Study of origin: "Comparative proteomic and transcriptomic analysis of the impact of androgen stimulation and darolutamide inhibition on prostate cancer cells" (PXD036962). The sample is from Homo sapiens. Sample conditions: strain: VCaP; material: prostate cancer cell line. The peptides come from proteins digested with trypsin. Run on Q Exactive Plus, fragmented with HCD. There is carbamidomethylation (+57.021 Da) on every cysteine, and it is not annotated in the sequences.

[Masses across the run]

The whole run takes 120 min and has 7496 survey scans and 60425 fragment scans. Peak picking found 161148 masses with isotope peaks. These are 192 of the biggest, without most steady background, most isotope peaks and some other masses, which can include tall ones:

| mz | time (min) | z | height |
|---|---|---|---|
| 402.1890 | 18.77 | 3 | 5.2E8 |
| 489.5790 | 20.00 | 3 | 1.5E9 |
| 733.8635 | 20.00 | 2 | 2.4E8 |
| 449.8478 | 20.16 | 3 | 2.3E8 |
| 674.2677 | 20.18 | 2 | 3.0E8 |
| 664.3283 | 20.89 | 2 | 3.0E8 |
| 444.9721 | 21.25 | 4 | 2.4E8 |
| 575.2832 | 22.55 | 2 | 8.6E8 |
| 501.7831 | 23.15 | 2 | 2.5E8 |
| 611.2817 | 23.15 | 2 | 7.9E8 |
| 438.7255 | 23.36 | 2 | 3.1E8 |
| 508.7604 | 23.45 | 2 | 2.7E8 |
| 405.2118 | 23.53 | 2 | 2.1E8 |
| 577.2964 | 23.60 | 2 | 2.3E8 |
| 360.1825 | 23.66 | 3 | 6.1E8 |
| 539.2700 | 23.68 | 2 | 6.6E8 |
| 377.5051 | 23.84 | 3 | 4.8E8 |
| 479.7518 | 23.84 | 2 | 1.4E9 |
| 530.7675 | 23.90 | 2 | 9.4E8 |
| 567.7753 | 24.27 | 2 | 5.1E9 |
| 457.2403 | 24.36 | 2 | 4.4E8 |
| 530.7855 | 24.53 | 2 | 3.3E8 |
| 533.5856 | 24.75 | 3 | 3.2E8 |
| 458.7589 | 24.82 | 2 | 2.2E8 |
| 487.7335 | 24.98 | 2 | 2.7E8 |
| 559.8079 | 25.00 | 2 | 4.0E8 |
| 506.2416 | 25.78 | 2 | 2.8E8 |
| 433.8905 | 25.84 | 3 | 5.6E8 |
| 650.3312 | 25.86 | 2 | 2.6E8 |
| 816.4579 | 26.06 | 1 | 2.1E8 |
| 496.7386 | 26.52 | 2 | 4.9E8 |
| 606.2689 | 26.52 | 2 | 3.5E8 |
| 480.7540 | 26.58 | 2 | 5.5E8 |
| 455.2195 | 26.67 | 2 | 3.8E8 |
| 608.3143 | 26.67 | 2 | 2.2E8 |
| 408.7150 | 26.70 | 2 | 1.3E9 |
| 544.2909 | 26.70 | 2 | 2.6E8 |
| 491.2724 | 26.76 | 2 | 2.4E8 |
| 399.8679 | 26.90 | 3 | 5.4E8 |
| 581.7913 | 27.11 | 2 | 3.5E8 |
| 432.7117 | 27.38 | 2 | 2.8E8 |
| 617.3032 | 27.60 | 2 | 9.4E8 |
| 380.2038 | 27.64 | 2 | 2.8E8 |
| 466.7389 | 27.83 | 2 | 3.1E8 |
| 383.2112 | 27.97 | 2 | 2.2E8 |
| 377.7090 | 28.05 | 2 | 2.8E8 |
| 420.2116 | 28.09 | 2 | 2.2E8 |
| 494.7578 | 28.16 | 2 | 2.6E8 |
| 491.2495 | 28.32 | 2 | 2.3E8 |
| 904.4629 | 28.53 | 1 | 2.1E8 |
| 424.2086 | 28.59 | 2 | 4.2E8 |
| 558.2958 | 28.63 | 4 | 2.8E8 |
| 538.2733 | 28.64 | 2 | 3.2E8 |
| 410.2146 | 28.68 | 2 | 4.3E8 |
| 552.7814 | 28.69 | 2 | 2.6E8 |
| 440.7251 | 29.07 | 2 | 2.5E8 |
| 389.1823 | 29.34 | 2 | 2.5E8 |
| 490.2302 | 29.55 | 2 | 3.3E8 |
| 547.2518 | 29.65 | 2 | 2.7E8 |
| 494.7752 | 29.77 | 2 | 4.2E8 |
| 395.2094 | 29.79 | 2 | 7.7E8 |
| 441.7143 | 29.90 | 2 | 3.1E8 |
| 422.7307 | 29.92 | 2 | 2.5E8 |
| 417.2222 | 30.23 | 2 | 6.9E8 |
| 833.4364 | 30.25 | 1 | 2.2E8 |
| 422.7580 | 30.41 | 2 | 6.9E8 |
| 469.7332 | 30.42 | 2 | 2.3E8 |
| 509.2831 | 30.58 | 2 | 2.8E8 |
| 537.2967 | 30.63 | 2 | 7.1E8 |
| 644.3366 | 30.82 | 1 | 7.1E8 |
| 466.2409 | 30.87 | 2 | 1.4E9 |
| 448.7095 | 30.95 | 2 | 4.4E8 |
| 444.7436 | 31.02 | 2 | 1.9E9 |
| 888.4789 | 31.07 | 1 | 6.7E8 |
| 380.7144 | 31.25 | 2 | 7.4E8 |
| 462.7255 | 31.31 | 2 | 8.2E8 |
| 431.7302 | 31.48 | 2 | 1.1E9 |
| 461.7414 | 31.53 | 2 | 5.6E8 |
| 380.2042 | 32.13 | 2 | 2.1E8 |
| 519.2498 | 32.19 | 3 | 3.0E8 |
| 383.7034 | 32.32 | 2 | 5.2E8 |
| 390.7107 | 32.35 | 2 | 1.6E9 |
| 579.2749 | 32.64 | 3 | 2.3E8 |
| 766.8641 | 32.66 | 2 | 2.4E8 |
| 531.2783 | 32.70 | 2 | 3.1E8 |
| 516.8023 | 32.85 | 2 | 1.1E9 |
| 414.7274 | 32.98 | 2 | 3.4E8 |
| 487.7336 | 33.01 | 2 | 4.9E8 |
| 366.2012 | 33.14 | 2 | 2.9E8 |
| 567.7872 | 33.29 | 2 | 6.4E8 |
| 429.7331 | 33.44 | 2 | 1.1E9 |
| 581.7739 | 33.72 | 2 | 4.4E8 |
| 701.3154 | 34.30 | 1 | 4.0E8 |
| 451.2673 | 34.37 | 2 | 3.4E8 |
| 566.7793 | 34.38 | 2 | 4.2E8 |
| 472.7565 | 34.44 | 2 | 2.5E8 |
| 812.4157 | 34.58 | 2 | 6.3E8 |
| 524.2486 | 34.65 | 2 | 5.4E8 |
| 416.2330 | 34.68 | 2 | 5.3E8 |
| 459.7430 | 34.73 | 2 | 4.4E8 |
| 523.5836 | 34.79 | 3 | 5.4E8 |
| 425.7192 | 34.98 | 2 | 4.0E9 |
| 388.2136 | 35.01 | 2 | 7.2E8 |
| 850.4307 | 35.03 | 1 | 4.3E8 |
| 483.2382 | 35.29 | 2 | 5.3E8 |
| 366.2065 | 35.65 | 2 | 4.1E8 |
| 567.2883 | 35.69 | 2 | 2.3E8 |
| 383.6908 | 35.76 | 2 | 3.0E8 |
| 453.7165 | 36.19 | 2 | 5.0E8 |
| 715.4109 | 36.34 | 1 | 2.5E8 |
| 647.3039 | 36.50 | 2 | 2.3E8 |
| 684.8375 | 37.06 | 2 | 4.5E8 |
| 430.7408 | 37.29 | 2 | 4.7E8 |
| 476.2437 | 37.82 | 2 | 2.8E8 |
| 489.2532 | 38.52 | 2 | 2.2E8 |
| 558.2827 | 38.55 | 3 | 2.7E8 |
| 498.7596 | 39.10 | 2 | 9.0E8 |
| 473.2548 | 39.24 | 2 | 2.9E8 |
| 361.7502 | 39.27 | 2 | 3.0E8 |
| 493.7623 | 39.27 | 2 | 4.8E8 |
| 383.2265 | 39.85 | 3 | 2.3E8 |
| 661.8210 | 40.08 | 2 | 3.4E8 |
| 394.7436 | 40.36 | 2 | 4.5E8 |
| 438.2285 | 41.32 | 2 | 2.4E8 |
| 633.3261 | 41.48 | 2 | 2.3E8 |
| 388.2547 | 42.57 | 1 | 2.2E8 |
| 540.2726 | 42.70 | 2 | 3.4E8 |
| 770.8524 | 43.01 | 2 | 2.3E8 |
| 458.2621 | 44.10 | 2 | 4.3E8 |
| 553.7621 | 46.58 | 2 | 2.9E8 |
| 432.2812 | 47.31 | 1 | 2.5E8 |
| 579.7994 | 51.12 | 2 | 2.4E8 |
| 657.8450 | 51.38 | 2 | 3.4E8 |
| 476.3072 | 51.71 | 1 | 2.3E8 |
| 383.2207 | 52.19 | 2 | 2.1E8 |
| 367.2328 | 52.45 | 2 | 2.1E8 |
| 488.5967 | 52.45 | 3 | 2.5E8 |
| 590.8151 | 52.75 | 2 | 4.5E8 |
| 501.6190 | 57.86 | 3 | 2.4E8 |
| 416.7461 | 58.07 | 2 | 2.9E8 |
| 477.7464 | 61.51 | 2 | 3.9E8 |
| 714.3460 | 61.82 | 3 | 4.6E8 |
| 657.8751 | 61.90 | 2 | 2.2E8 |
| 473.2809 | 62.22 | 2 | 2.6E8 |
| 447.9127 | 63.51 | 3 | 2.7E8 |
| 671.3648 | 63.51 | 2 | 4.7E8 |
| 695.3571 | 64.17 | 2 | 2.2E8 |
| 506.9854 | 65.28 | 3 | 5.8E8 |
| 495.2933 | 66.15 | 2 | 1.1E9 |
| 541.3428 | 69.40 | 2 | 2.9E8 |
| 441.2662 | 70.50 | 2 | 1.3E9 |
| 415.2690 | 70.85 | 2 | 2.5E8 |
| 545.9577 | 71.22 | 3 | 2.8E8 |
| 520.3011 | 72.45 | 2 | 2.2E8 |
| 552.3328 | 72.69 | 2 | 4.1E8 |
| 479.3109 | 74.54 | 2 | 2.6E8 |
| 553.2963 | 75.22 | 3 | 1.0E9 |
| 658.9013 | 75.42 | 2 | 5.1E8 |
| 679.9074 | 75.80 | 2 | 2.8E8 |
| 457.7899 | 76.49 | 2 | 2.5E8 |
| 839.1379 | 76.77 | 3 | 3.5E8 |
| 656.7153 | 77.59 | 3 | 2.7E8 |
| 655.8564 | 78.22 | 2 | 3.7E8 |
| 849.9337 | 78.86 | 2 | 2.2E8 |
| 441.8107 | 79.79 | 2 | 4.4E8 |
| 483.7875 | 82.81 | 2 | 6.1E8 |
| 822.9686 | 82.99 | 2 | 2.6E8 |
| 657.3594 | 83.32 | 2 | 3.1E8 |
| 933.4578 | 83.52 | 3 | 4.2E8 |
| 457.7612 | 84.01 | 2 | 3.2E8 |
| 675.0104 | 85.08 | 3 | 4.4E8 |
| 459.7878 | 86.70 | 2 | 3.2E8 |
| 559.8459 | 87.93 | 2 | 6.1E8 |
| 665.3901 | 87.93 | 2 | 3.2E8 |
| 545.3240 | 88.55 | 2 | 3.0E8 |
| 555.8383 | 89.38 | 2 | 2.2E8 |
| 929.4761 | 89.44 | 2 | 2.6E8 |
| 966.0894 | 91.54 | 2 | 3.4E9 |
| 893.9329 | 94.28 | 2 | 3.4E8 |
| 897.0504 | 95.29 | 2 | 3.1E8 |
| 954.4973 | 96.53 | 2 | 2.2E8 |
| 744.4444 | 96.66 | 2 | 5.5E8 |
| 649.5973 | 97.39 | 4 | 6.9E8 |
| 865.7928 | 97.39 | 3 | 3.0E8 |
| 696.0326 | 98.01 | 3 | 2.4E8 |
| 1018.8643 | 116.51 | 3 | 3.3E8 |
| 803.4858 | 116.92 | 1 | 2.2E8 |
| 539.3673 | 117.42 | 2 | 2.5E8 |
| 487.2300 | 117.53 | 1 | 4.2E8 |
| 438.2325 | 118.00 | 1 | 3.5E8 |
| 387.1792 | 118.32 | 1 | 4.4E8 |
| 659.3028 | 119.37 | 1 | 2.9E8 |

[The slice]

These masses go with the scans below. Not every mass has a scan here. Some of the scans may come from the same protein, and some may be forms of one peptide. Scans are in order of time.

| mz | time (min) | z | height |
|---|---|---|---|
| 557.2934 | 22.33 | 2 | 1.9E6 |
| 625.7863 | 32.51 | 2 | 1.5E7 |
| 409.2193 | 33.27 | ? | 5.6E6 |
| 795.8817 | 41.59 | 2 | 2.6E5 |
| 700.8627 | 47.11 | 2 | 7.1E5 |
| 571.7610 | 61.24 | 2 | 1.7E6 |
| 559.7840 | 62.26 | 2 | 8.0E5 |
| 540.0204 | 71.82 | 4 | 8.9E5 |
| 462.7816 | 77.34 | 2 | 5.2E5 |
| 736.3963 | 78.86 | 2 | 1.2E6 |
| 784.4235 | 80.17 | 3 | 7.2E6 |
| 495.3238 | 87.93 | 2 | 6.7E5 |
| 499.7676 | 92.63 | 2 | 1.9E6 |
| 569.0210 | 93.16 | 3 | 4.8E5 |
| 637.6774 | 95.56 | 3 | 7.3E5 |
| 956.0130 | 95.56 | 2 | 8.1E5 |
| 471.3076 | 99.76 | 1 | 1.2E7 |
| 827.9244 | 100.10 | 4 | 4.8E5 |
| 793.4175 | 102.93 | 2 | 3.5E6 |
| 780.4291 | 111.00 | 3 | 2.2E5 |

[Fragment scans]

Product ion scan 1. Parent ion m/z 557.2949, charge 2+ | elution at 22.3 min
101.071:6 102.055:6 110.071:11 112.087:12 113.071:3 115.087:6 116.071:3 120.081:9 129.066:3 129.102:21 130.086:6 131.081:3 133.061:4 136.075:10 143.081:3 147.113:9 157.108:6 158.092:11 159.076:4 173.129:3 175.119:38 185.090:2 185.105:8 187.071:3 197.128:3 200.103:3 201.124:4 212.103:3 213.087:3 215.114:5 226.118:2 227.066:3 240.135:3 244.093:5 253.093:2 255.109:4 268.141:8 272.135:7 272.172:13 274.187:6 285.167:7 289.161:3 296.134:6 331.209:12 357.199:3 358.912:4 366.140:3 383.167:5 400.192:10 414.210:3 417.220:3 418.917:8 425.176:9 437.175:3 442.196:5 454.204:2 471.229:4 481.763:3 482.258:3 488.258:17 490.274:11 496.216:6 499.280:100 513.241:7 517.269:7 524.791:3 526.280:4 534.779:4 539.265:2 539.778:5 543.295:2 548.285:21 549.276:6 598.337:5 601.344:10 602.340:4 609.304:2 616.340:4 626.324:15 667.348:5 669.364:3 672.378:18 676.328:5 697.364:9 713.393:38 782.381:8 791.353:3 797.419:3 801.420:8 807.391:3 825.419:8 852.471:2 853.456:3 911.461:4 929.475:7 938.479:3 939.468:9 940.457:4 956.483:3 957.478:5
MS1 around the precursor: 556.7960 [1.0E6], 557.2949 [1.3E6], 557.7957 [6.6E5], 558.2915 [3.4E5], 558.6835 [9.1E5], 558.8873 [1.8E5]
Interpreted peaks: 175.119 = y1 +R, 289.161 = y2 +N, 417.220 = y3 +Q, 488.258 = y4 +A, 601.344 = y5 +I, 672.378 = y6 +A, 801.420 = y7 +E, 929.475 = y8 +Q, 185.105 = b1 +[Formyl]-R, 513.241 = b4 +QEA, 626.324 = b5 +I, 697.364 = b6 +A, 825.419 = b7 +Q, 939.468 = b8 +N, 158.092 = y1-NH3, 272.135 = y2-NH3, 400.192 = y3-NH3, 471.229 = y4-NH3, 911.461 = y8-H2O, 296.134 = b2-NH3, 425.176 = b3-NH3, 496.216 = b4-NH3, 609.304 = b5-NH3, 157.108 = a1, 285.167 = a2, 414.210 = a3, 669.364 = a6, 548.285 = precursor-H2O²⁺, 101.071 = Imm-Q, 102.055 = Imm-E, 112.087 = Imm-R-NH3
Match: [Formyl]-RQEAIAQNR
Reliability: 0.85
Other possibilities: anything else (prob. 0.15)
Protein: Pre-mRNA-processing-splicing factor 8 (PRPF8, Q6P2Q9)

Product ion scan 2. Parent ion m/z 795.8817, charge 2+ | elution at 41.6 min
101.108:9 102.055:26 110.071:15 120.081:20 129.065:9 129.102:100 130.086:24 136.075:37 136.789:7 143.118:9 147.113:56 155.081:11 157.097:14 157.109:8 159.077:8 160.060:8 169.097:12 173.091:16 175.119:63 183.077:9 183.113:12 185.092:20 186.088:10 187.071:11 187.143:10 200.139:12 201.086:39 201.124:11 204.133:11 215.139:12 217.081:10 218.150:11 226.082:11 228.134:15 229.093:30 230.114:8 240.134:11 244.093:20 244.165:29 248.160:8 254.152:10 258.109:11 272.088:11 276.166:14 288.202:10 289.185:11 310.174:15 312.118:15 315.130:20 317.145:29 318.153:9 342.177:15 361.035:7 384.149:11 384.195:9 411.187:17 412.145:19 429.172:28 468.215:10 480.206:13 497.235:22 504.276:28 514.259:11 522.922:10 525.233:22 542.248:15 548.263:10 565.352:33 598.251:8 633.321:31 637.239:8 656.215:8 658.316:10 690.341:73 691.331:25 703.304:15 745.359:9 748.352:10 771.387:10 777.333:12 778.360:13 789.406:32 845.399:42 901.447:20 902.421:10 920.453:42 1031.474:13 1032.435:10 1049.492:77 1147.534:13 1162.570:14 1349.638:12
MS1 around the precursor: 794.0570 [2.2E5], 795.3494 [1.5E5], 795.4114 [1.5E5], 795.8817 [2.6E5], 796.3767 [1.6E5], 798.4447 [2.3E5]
Interpreted peaks: 147.113 = y1 +K, 218.150 = y2 +A, 289.185 = y3 +A, 504.276 = y5 +SQ, 633.321 = y6 +E, 690.341 = y7 +G, 789.406 = y8 +V, 920.453 = y9 +M, 1049.492 = y10 +E, 1162.570 = y11 +I, 201.086 = b2 +AE, 315.130 = b3 +N, 429.172 = b4 +N, 542.248 = b5 +I, 129.102 = y1-H2O, 130.086 = y1-NH3, 200.139 = y2-H2O, 201.124 = y2-NH3, 771.387 = y8-H2O, 1031.474 = y10-H2O, 183.077 = b2-H2O, 412.145 = b4-NH3, 525.233 = b5-NH3, 173.091 = a2, 514.259 = a5, 342.177 = int. NNI, 101.108 = Imm-K, 102.055 = Imm-E
Match: AENNIEMVGESQAAK
Reliability: 0.90
Protein: Retinoic acid-induced protein 2 (RAI2, Q9Y5P3)

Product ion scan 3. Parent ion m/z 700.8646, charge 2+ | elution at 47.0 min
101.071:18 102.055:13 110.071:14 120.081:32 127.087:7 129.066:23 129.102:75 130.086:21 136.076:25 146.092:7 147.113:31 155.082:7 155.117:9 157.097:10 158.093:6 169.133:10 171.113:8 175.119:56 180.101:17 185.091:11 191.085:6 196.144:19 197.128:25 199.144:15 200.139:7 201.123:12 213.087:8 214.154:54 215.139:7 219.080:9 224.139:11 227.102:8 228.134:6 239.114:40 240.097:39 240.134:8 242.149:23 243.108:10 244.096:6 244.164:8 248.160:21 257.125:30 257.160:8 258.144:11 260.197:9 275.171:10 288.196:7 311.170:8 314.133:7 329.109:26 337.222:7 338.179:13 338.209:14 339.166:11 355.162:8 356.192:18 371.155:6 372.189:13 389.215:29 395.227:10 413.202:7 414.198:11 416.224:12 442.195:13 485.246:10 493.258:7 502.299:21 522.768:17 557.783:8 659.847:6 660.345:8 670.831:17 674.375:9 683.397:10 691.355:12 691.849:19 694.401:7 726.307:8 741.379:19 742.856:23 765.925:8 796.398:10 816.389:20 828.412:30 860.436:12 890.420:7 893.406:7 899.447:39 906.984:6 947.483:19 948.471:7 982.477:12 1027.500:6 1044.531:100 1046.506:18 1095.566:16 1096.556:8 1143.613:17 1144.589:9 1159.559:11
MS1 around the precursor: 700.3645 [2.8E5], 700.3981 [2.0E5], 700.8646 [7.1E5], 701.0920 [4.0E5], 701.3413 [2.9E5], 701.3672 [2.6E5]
Interpreted peaks: 147.113 = y1 +K, 248.160 = y2 +T, 395.227 = y3 +F, 741.379 = y7, 828.412 = y8 +S, 899.447 = y9 +A, 1159.559 = y11 +LM[Oxidation], 242.149 = b2 +QI, 660.345 = b6, 129.102 = y1-H2O, 130.086 = y1-NH3, 1095.566 = y11-CH4SO, 224.139 = b2-H2O, 337.222 = b3-H2O, 338.209 = b3-NH3, 485.246 = b4-NH3, 101.071 = a1, 214.154 = a2, 691.849 = precursor-H2O²⁺, 120.081 = Imm-F
Match: QILM[Oxidation]ASGSTTFTK
Reliability: 0.90
Protein: Pre-mRNA-processing-splicing factor 8 (PRPF8, Q6P2Q9)

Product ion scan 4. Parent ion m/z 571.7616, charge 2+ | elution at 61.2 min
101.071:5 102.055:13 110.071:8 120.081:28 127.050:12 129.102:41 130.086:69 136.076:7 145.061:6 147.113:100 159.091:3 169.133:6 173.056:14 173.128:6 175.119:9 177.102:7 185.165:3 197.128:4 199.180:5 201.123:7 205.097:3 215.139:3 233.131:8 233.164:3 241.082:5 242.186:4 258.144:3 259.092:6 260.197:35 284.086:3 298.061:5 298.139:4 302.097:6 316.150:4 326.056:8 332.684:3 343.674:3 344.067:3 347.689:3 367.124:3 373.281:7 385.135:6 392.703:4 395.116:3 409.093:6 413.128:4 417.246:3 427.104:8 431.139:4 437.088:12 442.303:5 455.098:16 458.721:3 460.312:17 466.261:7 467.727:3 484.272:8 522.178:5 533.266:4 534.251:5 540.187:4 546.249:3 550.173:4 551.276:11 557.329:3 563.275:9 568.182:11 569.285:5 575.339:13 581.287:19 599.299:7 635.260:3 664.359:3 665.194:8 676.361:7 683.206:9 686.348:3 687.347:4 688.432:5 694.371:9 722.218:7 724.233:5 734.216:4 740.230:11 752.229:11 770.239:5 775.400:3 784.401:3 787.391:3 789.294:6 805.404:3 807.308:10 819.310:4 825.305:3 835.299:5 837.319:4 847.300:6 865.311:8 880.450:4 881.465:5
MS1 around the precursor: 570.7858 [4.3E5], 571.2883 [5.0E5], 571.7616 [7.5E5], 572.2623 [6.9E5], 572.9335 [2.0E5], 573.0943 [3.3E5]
Interpreted peaks: 147.113 = y1 +K, 260.197 = y2 +I, 373.281 = y3 +L, 460.312 = y4 +S, 575.339 = y5 +D, 173.056 = b2 +GD, 326.056 = b3 +E[Cation:Al], 455.098 = b4 +E, 568.182 = b5 +L, 683.206 = b6 +D, 770.239 = b7 +S, 129.102 = y1-H2O, 130.086 = y1-NH3, 242.186 = y2-H2O, 442.303 = y4-H2O, 557.329 = y5-H2O, 437.088 = b4-H2O, 550.173 = b5-H2O, 665.194 = b6-H2O, 752.229 = b7-H2O, 865.311 = b8-H2O, 145.061 = a2, 298.061 = a3, 427.104 = a4, 540.187 = a5, 173.128 = int. SL-CO, 201.123 = int. SL, 298.139 = int. LDS-H2O, 316.150 = int. LDS, 102.055 = Imm-E
Match: GDEELDSLIK plus an aluminium ion in place of three protons (+23.958 Da), site not determined
Reliability: 0.90
Protein: Histone H2A.Z (H2AZ1, P0C0S5) (or a close relative)

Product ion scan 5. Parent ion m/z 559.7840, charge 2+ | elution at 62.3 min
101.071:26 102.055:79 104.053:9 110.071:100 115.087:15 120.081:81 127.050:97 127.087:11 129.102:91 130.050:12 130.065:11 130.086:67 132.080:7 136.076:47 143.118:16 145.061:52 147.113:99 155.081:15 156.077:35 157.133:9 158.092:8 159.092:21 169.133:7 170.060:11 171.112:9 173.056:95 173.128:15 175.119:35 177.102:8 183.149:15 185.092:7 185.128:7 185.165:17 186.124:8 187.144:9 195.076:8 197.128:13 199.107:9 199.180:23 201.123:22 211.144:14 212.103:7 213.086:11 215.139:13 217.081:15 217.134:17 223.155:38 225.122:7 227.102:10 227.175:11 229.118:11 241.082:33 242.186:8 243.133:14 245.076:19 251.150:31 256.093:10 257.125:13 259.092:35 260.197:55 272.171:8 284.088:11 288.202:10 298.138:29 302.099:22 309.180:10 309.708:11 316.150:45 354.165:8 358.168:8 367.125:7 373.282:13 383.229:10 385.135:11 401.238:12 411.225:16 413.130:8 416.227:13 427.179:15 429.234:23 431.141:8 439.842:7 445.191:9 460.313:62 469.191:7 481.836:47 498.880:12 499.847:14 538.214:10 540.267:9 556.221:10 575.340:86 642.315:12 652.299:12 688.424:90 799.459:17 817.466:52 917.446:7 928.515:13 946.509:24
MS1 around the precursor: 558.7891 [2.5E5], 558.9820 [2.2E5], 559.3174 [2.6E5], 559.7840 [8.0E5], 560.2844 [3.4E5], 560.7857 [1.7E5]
Compared with scan 4, the neutral mass is about 23.96 Da lighter. Shared peaks include that scan's b2, y1, y2, y3, y4 and y5. Moved by the same mass: scan 4's b3 to 302.099, b4 to 431.141.
Interpreted peaks: 147.113 = y1 +K, 260.197 = y2 +I, 373.282 = y3 +L, 460.313 = y4 +S, 575.340 = y5 +D, 688.424 = y6 +L, 817.466 = y7 +E, 946.509 = y8 +E, 173.056 = b2 +GD, 302.099 = b3 +E, 431.141 = b4 +E, 129.102 = y1-H2O, 130.086 = y1-NH3, 242.186 = y2-H2O, 799.459 = y7-H2O, 284.088 = b3-H2O, 413.130 = b4-H2O, 145.061 = a2, 298.138 = int. LDS-H2O, 316.150 = int. LDS, 429.234 = int. LDSL, 445.191 = int. ELDS, 102.055 = Imm-E
Match: GDEELDSLIK
Reliability: 0.99
Protein: Histone H2A.Z (H2AZ1, P0C0S5) (or a close relative)

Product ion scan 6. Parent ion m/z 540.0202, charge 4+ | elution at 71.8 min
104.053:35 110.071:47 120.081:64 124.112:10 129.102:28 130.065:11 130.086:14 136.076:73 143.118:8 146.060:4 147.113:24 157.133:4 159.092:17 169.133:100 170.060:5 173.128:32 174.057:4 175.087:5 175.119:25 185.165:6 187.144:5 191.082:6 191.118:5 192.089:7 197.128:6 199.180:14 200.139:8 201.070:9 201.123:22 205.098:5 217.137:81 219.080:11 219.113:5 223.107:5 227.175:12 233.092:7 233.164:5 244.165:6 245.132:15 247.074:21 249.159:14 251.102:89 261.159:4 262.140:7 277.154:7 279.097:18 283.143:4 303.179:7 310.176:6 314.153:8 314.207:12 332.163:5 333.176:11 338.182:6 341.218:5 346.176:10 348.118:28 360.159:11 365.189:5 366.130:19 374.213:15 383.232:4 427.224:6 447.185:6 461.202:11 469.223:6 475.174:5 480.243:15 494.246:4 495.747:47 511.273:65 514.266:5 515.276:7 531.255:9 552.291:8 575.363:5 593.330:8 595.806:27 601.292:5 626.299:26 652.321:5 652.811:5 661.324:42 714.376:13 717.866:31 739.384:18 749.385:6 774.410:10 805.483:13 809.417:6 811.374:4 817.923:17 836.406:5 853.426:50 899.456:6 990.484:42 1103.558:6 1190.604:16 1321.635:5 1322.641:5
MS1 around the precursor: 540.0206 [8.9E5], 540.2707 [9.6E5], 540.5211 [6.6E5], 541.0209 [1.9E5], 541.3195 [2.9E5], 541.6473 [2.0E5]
Interpreted peaks: 175.119 = y1 +R, 303.179 = y2 +Q, 374.213 = y3 +A, 511.273 = y4 +H, 626.299 = y5 +D, 739.384 = y6 +I, 853.426 = y7 +N, 990.484 = y8 +H, 495.747 = y8²⁺, 1103.558 = y9 +I, 552.291 = y9²⁺, 1190.604 = y10 +S, 595.806 = y10²⁺, 1321.635 = y11 +M, 661.324 = y11²⁺, 717.866 = y12²⁺ +L, 774.410 = y13²⁺ +L, 817.923 = y14²⁺ +S, 899.456 = y15²⁺ +Y, 245.132 = b2 +IM, 360.159 = b3 +D, 494.246 = y4-NH3, 652.321 = y11-H2O²⁺, 809.417 = y14-NH3²⁺, 217.137 = a2, 332.163 = a3, 173.128 = int. SL-CO, 199.180 = int. LL-CO, 201.070 = int. MS-H2O, 201.123 = int. SL, 219.080 = int. MS, 223.107 = int. YS-CO, 227.175 = int. LL, 233.092 = int. YS-H2O, 247.074 = int. MD, 251.102 = int. YS, 279.097 = int. DY, 314.207 = int. SLL, 338.182 = int. SIH, 348.118 = int. DYS-H2O, 366.130 = int. DYS, 469.223 = int. MSIH, 104.053 = Imm-M, 110.071 = Imm-H, 136.076 = Imm-Y, 1322.641 = y11 isotope
Match: IMDYSLLMSIHNIDHAQR
Reliability: 0.99
Protein: Phosphatidylinositol 4-phosphate 5-kinase type-1 alpha (PIP5K1A, Q99755) (or a close relative)

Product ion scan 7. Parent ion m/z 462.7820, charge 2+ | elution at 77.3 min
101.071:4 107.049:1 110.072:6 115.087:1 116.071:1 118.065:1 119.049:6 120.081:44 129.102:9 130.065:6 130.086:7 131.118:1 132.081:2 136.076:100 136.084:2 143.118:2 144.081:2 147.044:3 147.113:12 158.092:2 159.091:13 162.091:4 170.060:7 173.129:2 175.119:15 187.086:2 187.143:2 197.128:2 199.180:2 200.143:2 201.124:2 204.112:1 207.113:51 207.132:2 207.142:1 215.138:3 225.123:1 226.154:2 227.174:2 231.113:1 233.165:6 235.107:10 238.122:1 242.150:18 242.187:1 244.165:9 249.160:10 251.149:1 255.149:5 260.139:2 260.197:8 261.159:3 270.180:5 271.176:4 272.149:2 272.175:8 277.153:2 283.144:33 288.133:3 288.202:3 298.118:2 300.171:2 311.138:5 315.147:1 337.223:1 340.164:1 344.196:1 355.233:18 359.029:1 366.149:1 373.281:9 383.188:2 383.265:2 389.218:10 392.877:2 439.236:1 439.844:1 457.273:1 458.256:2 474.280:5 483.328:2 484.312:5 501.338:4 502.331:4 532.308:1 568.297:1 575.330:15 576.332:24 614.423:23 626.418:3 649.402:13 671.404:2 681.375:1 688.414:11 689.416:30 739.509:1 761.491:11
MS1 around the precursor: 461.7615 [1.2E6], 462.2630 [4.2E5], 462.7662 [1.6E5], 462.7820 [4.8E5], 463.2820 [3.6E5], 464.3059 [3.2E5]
Interpreted peaks: 147.113 = y1 +K, 260.197 = y2 +L, 373.281 = y3 +L, 501.338 = y4 +Q, 614.423 = y5 +L, 761.491 = y6 +F, 311.138 = b2 +YF, 129.102 = y1-H2O, 130.086 = y1-NH3, 242.187 = y2-H2O, 483.328 = y4-H2O, 484.312 = y4-NH3, 283.144 = a2, 355.233 = int. LQL, 389.218 = int. FLQ, 101.071 = Imm-Q, 120.081 = Imm-F, 136.076 = Imm-Y
Match: YFLQLLK
Reliability: 0.99
Protein: Type-1 angiotensin II receptor (AGTR1, P30556)

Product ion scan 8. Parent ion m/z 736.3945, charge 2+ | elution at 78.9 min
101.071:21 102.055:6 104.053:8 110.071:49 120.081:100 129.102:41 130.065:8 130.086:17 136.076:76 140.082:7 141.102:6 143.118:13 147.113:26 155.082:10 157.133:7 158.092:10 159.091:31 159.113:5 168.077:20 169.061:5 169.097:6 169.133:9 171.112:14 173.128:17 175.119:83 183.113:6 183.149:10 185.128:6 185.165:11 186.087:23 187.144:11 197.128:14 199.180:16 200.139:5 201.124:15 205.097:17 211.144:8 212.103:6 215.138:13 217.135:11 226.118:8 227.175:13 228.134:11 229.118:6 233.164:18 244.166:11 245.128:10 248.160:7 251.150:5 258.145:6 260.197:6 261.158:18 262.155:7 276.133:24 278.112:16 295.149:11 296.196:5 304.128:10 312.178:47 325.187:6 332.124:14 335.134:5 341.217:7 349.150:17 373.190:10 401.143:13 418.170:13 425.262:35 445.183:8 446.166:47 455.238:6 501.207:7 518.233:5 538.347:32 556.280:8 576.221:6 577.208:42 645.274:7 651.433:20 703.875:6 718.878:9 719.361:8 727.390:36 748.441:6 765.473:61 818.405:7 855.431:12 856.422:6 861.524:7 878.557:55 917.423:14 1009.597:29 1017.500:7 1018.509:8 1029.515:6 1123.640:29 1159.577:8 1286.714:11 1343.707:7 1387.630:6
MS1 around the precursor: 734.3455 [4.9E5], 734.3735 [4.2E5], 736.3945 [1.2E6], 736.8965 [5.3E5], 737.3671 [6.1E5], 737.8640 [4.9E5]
Interpreted peaks: 175.119 = y1 +R, 312.178 = y2 +H, 425.262 = y3 +I, 538.347 = y4 +L, 651.433 = y5 +L, 765.473 = y6 +N, 878.557 = y7 +L, 1009.597 = y8 +M, 1123.640 = y9 +N, 1286.714 = y10 +Y, 186.087 = b2 +QG, 349.150 = b3 +Y, 295.149 = y2-NH3, 748.441 = y6-NH3, 861.524 = y7-NH3, 168.077 = b2-H2O, 169.061 = b2-NH3, 332.124 = b3-NH3, 445.183 = b4-H2O, 446.166 = b4-NH3, 576.221 = b5-H2O, 577.208 = b5-NH3, 917.423 = b8-NH3, 1029.515 = b9-H2O, 101.071 = a1, 158.092 = a2, 727.390 = precursor-H2O²⁺, 199.180 = int. LL-CO, 200.139 = int. LN-CO, 227.175 = int. LL, 228.134 = int. LN, 251.150 = int. IH, 278.112 = int. YN, 335.134 = int. GYN, 341.217 = int. LNL, 104.053 = Imm-M, 110.071 = Imm-H, 136.076 = Imm-Y
Match: QGYNMLNLLIHR
Reliability: 0.99
Protein: Pre-mRNA-processing-splicing factor 8 (PRPF8, Q6P2Q9)

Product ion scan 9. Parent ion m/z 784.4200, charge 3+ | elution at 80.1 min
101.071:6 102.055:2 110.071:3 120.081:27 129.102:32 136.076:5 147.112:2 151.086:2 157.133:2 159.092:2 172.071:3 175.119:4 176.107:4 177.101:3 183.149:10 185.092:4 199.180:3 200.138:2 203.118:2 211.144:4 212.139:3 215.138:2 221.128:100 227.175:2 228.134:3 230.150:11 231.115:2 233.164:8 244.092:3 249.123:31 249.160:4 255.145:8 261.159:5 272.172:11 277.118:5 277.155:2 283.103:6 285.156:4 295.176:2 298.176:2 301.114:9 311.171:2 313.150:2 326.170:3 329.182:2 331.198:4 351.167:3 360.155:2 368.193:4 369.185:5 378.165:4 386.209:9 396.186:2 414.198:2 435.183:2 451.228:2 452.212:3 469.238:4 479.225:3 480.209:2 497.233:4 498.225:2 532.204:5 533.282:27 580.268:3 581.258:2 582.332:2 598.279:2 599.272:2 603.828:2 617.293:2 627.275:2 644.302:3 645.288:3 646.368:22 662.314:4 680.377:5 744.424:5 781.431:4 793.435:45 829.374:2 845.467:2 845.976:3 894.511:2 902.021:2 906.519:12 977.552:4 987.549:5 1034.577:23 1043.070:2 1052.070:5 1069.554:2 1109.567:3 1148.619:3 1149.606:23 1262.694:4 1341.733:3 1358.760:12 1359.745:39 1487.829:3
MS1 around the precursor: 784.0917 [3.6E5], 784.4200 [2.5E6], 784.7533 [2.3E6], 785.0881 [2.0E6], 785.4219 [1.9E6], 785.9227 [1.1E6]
Interpreted peaks: 175.119 = y1 +R, 272.172 = y2 +P, 386.209 = y3 +N, 533.282 = y4 +F, 646.368 = y5 +I, 793.435 = y6 +F, 906.519 = y7 +I, 977.552 = y8 +A, 1034.577 = y9 +G, 1149.606 = y10 +N[Deamidated], 1262.694 = y11 +I, 1359.745 = y12 +P, 680.377 = y12²⁺, 1487.829 = y13 +K, 744.424 = y13²⁺, 845.467 = y15²⁺ +TT, 902.021 = y16²⁺ +L, 987.549 = y18²⁺ +GN, 1052.070 = y19²⁺ +E, 249.123 = b2 +TF, 378.165 = b3 +E, 435.183 = b4 +G, 662.314 = b6 +NL, 255.145 = y2-NH3, 369.185 = y3-NH3, 1043.070 = y19-H2O²⁺, 231.115 = b2-H2O, 360.155 = b3-H2O, 532.204 = b5-NH3, 644.302 = b6-H2O, 645.288 = b6-NH3, 221.128 = a2, 172.071 = int. GN, 183.149 = int. PI-CO, 200.138 = int. NL-CO, 211.144 = int. PI, 212.139 = int. TK-H2O, 215.138 = int. LT, 228.134 = int. NL, 230.150 = int. TK, 233.164 = int. IF-CO, 244.092 = int. N[Deamidated]GA, 261.159 = int. IF, 277.118 = int. FE, 283.103 = int. EGN-H2O, 285.156 = int. GNL, 301.114 = int. EGN, 311.171 = int. NLT-H2O, 326.170 = int. PIN[Deamidated], 329.182 = int. NLT, 331.198 = int. TTK, 414.198 = int. EGNL, 102.055 = Imm-E, 120.081 = Imm-F, 845.976 = y15²⁺ isotope
Match: TFEGNLTTKPIN[Deamidated]GAIFIFNPR
Reliability: 0.99
Protein: Pre-mRNA-processing-splicing factor 8 (PRPF8, Q6P2Q9)

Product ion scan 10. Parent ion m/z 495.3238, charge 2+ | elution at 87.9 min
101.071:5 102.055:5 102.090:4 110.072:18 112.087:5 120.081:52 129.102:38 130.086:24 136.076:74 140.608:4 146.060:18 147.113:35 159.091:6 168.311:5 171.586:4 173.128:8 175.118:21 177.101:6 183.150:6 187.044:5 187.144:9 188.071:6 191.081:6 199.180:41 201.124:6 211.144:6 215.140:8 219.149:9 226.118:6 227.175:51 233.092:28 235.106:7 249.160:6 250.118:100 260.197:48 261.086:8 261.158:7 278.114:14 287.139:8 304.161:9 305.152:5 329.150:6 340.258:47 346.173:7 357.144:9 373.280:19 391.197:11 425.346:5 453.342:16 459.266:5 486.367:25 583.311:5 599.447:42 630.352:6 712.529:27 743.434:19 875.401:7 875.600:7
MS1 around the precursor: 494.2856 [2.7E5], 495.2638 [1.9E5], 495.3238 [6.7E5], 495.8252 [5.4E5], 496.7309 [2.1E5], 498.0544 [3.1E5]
Interpreted peaks: 147.113 = y1 +K, 260.197 = y2 +L, 373.280 = y3 +L, 486.367 = y4 +L, 599.447 = y5 +L, 712.529 = y6 +L, 875.600 = y7 +Y, 278.114 = b2 +NY, 391.197 = b3 +L, 129.102 = y1-H2O, 130.086 = y1-NH3, 261.086 = b2-NH3, 250.118 = a2, 199.180 = int. LL-CO, 227.175 = int. LL, 340.258 = int. LLL, 453.342 = int. LLLL, 136.076 = Imm-Y
Match: NYLLLLLK
Reliability: 0.99
Protein: Alpha-protein kinase 3 (ALPK3, Q96L96)

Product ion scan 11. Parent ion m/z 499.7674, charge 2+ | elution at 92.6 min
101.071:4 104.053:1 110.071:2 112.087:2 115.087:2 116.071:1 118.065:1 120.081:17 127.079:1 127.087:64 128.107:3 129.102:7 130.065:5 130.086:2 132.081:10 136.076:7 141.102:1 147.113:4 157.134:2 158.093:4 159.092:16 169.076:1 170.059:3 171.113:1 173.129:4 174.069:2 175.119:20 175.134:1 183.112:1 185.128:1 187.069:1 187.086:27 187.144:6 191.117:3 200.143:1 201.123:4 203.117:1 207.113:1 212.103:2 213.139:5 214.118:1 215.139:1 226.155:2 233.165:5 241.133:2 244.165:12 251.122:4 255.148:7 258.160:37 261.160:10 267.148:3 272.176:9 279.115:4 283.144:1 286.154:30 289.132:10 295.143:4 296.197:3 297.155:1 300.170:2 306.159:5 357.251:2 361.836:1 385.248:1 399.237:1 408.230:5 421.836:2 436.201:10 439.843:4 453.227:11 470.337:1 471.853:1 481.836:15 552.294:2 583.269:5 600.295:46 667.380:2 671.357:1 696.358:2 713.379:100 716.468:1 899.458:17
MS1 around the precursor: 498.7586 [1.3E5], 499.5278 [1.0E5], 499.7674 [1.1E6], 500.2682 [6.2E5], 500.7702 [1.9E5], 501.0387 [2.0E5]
Interpreted peaks: 175.119 = y1 +R, 306.159 = y2 +M, 453.227 = y3 +F, 600.295 = y4 +F, 713.379 = y5 +L, 899.458 = y6 +W, 286.154 = b2 +VW, 399.237 = b3 +L, 158.093 = y1-NH3, 289.132 = y2-NH3, 436.201 = y3-NH3, 583.269 = y4-NH3, 696.358 = y5-NH3, 258.160 = a2, 233.165 = int. LF-CO, 251.122 = int. FM-CO, 261.160 = int. LF, 267.148 = int. FF-CO, 272.176 = int. WL-CO, 279.115 = int. FM, 295.143 = int. FF, 300.170 = int. WL, 408.230 = int. LFF, 104.053 = Imm-M, 112.087 = Imm-R-NH3, 120.081 = Imm-F, 159.092 = Imm-W
Match: VWLFFMR
Reliability: 0.99
Protein: Pre-mRNA-processing-splicing factor 8 (PRPF8, Q6P2Q9)

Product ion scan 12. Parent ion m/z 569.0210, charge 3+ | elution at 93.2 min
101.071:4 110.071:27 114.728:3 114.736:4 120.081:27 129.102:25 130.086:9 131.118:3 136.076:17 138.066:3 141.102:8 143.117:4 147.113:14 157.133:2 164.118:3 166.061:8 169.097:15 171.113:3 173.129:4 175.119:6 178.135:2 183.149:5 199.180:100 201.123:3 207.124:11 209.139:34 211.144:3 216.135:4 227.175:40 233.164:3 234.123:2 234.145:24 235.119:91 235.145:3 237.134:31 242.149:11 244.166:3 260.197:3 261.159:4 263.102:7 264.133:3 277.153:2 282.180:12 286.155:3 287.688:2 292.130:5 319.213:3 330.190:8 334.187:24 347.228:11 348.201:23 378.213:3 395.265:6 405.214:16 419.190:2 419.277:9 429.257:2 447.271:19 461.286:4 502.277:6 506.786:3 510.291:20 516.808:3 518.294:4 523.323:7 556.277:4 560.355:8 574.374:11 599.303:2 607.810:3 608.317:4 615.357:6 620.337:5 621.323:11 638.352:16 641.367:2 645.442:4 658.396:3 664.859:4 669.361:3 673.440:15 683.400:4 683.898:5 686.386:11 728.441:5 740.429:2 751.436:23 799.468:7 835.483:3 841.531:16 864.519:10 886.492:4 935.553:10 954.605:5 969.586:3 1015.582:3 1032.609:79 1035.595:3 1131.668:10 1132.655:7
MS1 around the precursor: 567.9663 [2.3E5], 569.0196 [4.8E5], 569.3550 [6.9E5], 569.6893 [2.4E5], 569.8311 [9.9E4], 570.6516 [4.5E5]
Interpreted peaks: 147.113 = y1 +K, 234.145 = y2 +S, 347.228 = y3 +L, 510.291 = y4 +Y, 638.352 = y5 +Q, 751.436 = y6 +L, 864.519 = y7 +I, 935.553 = y8 +A, 1032.609 = y9 +P, 516.808 = y9²⁺, 1131.668 = y10 +V, 683.400 = y12²⁺ +PH, 227.175 = b2 +LI, 574.374 = b5 +LPH, 287.688 = b5²⁺, 673.440 = b6 +V, 841.531 = b8 +PA, 954.605 = b9 +I, 129.102 = y1-H2O, 130.086 = y1-NH3, 216.135 = y2-H2O, 620.337 = y5-H2O, 621.323 = y5-NH3, 1015.582 = y9-NH3, 199.180 = a2, 645.442 = a6, 141.102 = int. PA-CO, 169.097 = int. PA, 173.129 = int. LS-CO, 183.149 = int. LP-CO, 201.123 = int. LS, 207.124 = int. PH-CO, 209.139 = int. HV-CO, 211.144 = int. LP, 235.119 = int. PH, 237.134 = int. HV, 242.149 = int. LQ, 264.133 = int. QY-CO, 277.153 = int. YL, 282.180 = int. PAI, 292.130 = int. QY, 334.187 = int. PHV, 348.201 = int. LPH, 395.265 = int. PAIL, 405.214 = int. LQY, 447.271 = int. LPHV, 461.286 = int. ILPH, 502.277 = int. PHVPA, 518.294 = int. ILQY, 523.323 = int. PAILQ, 615.357 = int. PHVPAI, 686.386 = int. PAILQY, 101.071 = Imm-Q, 110.071 = Imm-H, 136.076 = Imm-Y, 683.898 = y12²⁺ isotope
Match: LILPHVPAILQYLSK
Reliability: 0.99
Protein: Small subunit processome component 20 homolog (UTP20, O75691)

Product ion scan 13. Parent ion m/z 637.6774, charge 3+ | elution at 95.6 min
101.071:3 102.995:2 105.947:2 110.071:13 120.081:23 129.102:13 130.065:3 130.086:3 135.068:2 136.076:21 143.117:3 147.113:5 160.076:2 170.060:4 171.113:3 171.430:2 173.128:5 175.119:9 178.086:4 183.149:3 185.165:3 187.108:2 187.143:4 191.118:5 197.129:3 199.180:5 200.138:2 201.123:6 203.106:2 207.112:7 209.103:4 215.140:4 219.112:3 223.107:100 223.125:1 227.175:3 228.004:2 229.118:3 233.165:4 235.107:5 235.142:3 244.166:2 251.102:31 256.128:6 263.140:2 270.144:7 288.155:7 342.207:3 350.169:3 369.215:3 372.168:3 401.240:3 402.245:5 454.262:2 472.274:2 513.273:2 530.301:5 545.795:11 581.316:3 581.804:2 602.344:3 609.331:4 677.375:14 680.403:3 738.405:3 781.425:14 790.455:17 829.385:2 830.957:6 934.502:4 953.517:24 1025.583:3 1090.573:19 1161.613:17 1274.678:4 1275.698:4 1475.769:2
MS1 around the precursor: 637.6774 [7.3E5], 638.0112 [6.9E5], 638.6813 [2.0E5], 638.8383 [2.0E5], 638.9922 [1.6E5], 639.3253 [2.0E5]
Interpreted peaks: 175.119 = y1 +R, 402.245 = y4 +GGL, 530.301 = y5 +Q, 677.375 = y6 +F, 790.455 = y7 +L, 953.517 = y8 +Y, 1090.573 = y9 +H, 545.795 = y9²⁺, 1161.613 = y10 +A, 581.316 = y10²⁺, 1274.678 = y11 +L, 781.425 = y14²⁺ +SSL, 830.957 = y15²⁺ +V, 251.102 = b2 +SY, 350.169 = b3 +V, 513.273 = y5-NH3, 223.107 = a2, 143.117 = int. GL-CO, 171.113 = int. GL, 173.128 = int. SL-CO, 187.108 = int. VS, 199.180 = int. LL-CO, 201.123 = int. SL, 209.103 = int. AH, 227.175 = int. LL, 235.142 = int. YV-CO, 263.140 = int. YV, 270.144 = int. SSL-H2O, 288.155 = int. SSL, 372.168 = int. AHY, 401.240 = int. SSLL, 101.071 = Imm-Q, 110.071 = Imm-H, 120.081 = Imm-F, 136.076 = Imm-Y
Match: SYVSSLLAHYLFQGGLR
Reliability: 0.99
Protein: Torsin-2A (TOR2A, Q5JU69)

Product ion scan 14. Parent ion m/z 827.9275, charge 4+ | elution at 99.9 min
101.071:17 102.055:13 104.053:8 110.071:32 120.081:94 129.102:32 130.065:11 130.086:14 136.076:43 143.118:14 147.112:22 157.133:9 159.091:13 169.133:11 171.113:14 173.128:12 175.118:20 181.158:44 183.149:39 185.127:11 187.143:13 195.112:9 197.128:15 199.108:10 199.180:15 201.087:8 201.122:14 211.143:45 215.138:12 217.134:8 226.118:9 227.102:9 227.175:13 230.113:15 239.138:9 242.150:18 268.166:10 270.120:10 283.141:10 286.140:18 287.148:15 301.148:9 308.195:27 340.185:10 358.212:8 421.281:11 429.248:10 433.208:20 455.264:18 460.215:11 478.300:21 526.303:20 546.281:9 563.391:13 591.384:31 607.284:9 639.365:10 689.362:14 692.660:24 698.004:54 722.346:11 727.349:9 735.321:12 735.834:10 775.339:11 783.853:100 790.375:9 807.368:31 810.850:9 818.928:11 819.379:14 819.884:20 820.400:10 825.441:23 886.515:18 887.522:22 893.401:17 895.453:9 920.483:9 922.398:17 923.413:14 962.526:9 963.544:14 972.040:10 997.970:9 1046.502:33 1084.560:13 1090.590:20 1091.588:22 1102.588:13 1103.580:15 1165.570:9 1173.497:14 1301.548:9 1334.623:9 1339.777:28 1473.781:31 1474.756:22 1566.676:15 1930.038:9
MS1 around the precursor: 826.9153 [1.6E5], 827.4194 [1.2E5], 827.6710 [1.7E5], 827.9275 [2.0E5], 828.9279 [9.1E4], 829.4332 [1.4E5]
Interpreted peaks: 175.118 = y1 +R, 546.281 = y4 +FHS, 807.368 = y7 +SSS, 922.398 = y8 +D, 1173.497 = y10 +NH, 1301.548 = y11 +Q, 735.321 = y13²⁺ +PA, 1566.676 = y14 +P, 783.853 = y14²⁺, 819.379 = y15²⁺ +A, 997.970 = y18²⁺ +PLF, 1046.502 = y19²⁺ +P, 698.004 = y19³⁺, 230.113 = b3 +TGA, 722.346 = b7, 1102.588 = b11, 775.339 = y14-NH3²⁺, 810.850 = y15-NH3²⁺, 460.215 = b5-H2O, 607.284 = b6-H2O, 268.166 = int. GIP, 308.195 = int. PPL, 358.212 = int. PLF, 421.281 = int. PPLL, 429.248 = int. PLFA, 455.264 = int. FPPL, 478.300 = int. PPLLG, 526.303 = int. PPLFA, 591.384 = int. PPLLGI, 101.071 = Imm-Q, 110.071 = Imm-H, 120.081 = Imm-F, 819.884 = y15²⁺ isotope
Match: TGATFFPPLLGIPPLFAPPAQNHDSSSFHSR isolated at M+2
Reliability: 0.90
Protein: Bromodomain adjacent to zinc finger domain protein 2B (BAZ2B, Q9UIF8)

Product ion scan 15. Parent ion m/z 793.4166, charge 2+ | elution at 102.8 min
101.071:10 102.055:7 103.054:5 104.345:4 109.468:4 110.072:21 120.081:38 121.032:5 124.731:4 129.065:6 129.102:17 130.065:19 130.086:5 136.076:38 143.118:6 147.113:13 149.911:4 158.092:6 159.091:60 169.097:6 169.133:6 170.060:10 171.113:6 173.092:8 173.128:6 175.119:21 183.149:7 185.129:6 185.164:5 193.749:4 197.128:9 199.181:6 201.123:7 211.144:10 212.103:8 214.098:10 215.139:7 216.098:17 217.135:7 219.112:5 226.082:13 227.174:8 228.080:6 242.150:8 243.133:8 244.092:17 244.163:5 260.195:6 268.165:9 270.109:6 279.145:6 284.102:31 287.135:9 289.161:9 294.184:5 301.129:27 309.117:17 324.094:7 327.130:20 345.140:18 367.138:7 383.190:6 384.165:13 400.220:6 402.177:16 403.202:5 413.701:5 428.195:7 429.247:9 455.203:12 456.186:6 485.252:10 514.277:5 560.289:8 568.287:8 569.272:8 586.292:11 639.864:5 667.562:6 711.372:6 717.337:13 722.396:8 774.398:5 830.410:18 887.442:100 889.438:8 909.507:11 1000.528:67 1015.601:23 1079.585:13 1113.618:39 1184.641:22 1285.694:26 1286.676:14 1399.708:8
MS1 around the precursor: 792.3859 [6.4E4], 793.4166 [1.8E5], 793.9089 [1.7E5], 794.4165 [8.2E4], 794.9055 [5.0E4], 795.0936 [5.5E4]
Interpreted peaks: 175.119 = y1 +R, 485.252 = y3 +YF, 717.337 = y5 +MT, 830.410 = y6 +L, 887.442 = y7 +G, 1113.618 = y9 +LI, 1184.641 = y10 +A, 1285.694 = y11 +T, 301.129 = b2 +WN, 402.177 = b3 +T, 586.292 = b5 +AL, 1000.528 = b9, 158.092 = y1-NH3, 284.102 = b2-NH3, 384.165 = b3-H2O, 455.203 = b4-H2O, 456.186 = b4-NH3, 568.287 = b5-H2O, 569.272 = b5-NH3, 143.118 = int. IG-CO, 171.113 = int. IG, 173.092 = int. TA, 185.129 = int. AL, 199.181 = int. LI-CO, 216.098 = int. NT, 227.174 = int. LI, 287.135 = int. NTA, 400.220 = int. NTAL, 403.202 = int. GLMT, 120.081 = Imm-F, 136.076 = Imm-Y, 159.091 = Imm-W
Match: WNTALIGLMTYFR
Reliability: 0.99
Protein: Pre-mRNA-processing-splicing factor 8 (PRPF8, Q6P2Q9)

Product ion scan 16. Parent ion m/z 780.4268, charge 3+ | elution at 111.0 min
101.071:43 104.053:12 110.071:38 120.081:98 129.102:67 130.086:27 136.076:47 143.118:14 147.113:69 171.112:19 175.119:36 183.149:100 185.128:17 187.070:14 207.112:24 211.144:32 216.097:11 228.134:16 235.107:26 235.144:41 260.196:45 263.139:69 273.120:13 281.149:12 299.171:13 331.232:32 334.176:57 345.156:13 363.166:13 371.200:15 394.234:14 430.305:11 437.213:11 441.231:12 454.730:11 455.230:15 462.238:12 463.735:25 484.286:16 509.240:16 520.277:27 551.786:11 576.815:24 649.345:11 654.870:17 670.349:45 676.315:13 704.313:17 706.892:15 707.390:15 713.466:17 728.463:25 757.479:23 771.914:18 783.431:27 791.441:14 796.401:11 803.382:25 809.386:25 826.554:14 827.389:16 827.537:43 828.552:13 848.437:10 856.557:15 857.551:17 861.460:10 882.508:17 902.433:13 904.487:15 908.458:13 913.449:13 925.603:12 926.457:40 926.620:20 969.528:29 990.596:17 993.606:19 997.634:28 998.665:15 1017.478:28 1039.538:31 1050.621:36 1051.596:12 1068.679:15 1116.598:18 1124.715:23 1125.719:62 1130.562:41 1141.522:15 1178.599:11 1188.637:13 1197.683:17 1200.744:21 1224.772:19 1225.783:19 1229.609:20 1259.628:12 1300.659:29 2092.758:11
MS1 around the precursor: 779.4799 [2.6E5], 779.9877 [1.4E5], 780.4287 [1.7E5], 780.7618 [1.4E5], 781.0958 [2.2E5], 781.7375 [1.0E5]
Interpreted peaks: 147.113 = y1 +K, 371.200 = y3 +HS, 484.286 = y4 +L, 670.349 = y6 +GE, 783.431 = y7 +L, 882.508 = y8 +V, 969.528 = y9 +S, 1116.598 = y10 +F, 827.389 = b8, 926.457 = b9 +V, 1039.538 = b10 +L, 129.102 = y1-H2O, 130.086 = y1-NH3, 791.441 = y15-H2O²⁺, 809.386 = b8-H2O, 908.458 = b9-H2O, 171.112 = a2, 334.176 = int. FSV, 437.213 = int. GELH, 455.230 = int. M[Oxidation]PPI, 104.053 = Imm-M, 110.071 = Imm-H, 120.081 = Imm-F
Match: TPM[Oxidation]PPISSVLLAFSVLGELHSK
Reliability: 0.98
Protein: Centromere/kinetochore protein zw10 homolog (ZW10, O43264)

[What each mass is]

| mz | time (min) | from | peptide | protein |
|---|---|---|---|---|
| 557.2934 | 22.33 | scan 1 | [Formyl]-RQEAIAQNR | PRPF8 |
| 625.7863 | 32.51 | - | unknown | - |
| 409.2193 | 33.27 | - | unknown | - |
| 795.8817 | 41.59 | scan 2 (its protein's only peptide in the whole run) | AENNIEMVGESQAAK | RAI2 (rests on one peptide) |
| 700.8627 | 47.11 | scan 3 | QILM[Oxidation]ASGSTTFTK | PRPF8 |
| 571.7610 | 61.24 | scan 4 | GDEELDSLIK with an aluminium ion in place of three protons (+23.958 Da); the site is not settled | H2AZ1 (or a close relative) |
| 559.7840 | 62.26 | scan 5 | GDEELDSLIK | H2AZ1 (or a close relative) |
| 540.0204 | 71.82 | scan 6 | IMDYSLLMSIHNIDHAQR | PIP5K1A (or a close relative) |
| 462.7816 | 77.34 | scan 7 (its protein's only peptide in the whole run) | YFLQLLK | AGTR1 (rests on one peptide) |
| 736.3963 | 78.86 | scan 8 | QGYNMLNLLIHR | PRPF8 |
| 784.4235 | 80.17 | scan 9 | TFEGNLTTKPIN[Deamidated]GAIFIFNPR | PRPF8 |
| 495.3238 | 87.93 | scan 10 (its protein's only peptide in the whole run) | NYLLLLLK | ALPK3 (rests on one peptide) |
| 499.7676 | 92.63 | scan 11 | VWLFFMR | PRPF8 |
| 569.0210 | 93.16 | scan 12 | LILPHVPAILQYLSK | UTP20 |
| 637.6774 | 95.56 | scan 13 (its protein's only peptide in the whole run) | SYVSSLLAHYLFQGGLR | TOR2A (rests on one peptide) |
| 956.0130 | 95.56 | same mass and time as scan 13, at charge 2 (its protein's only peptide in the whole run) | SYVSSLLAHYLFQGGLR | TOR2A (rests on one peptide) |
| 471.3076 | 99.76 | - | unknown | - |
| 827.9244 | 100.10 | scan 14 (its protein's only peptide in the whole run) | TGATFFPPLLGIPPLFAPPAQNHDSSSFHSR isolated at M+2 | BAZ2B (rests on one peptide) |
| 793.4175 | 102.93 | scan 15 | WNTALIGLMTYFR | PRPF8 |
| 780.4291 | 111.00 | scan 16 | TPM[Oxidation]PPISSVLLAFSVLGELHSK | ZW10 |

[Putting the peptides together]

- Scans 1, 3, 8, 9, 11 and 15: 6 peptides of Pre-mRNA-processing-splicing factor 8 (PRPF8, Q6P2Q9). These scans cover residues 499-510, 636-642, 1246-1258, 1263-1275, 1393-1401 and 1793-1813 of its 2335 residues.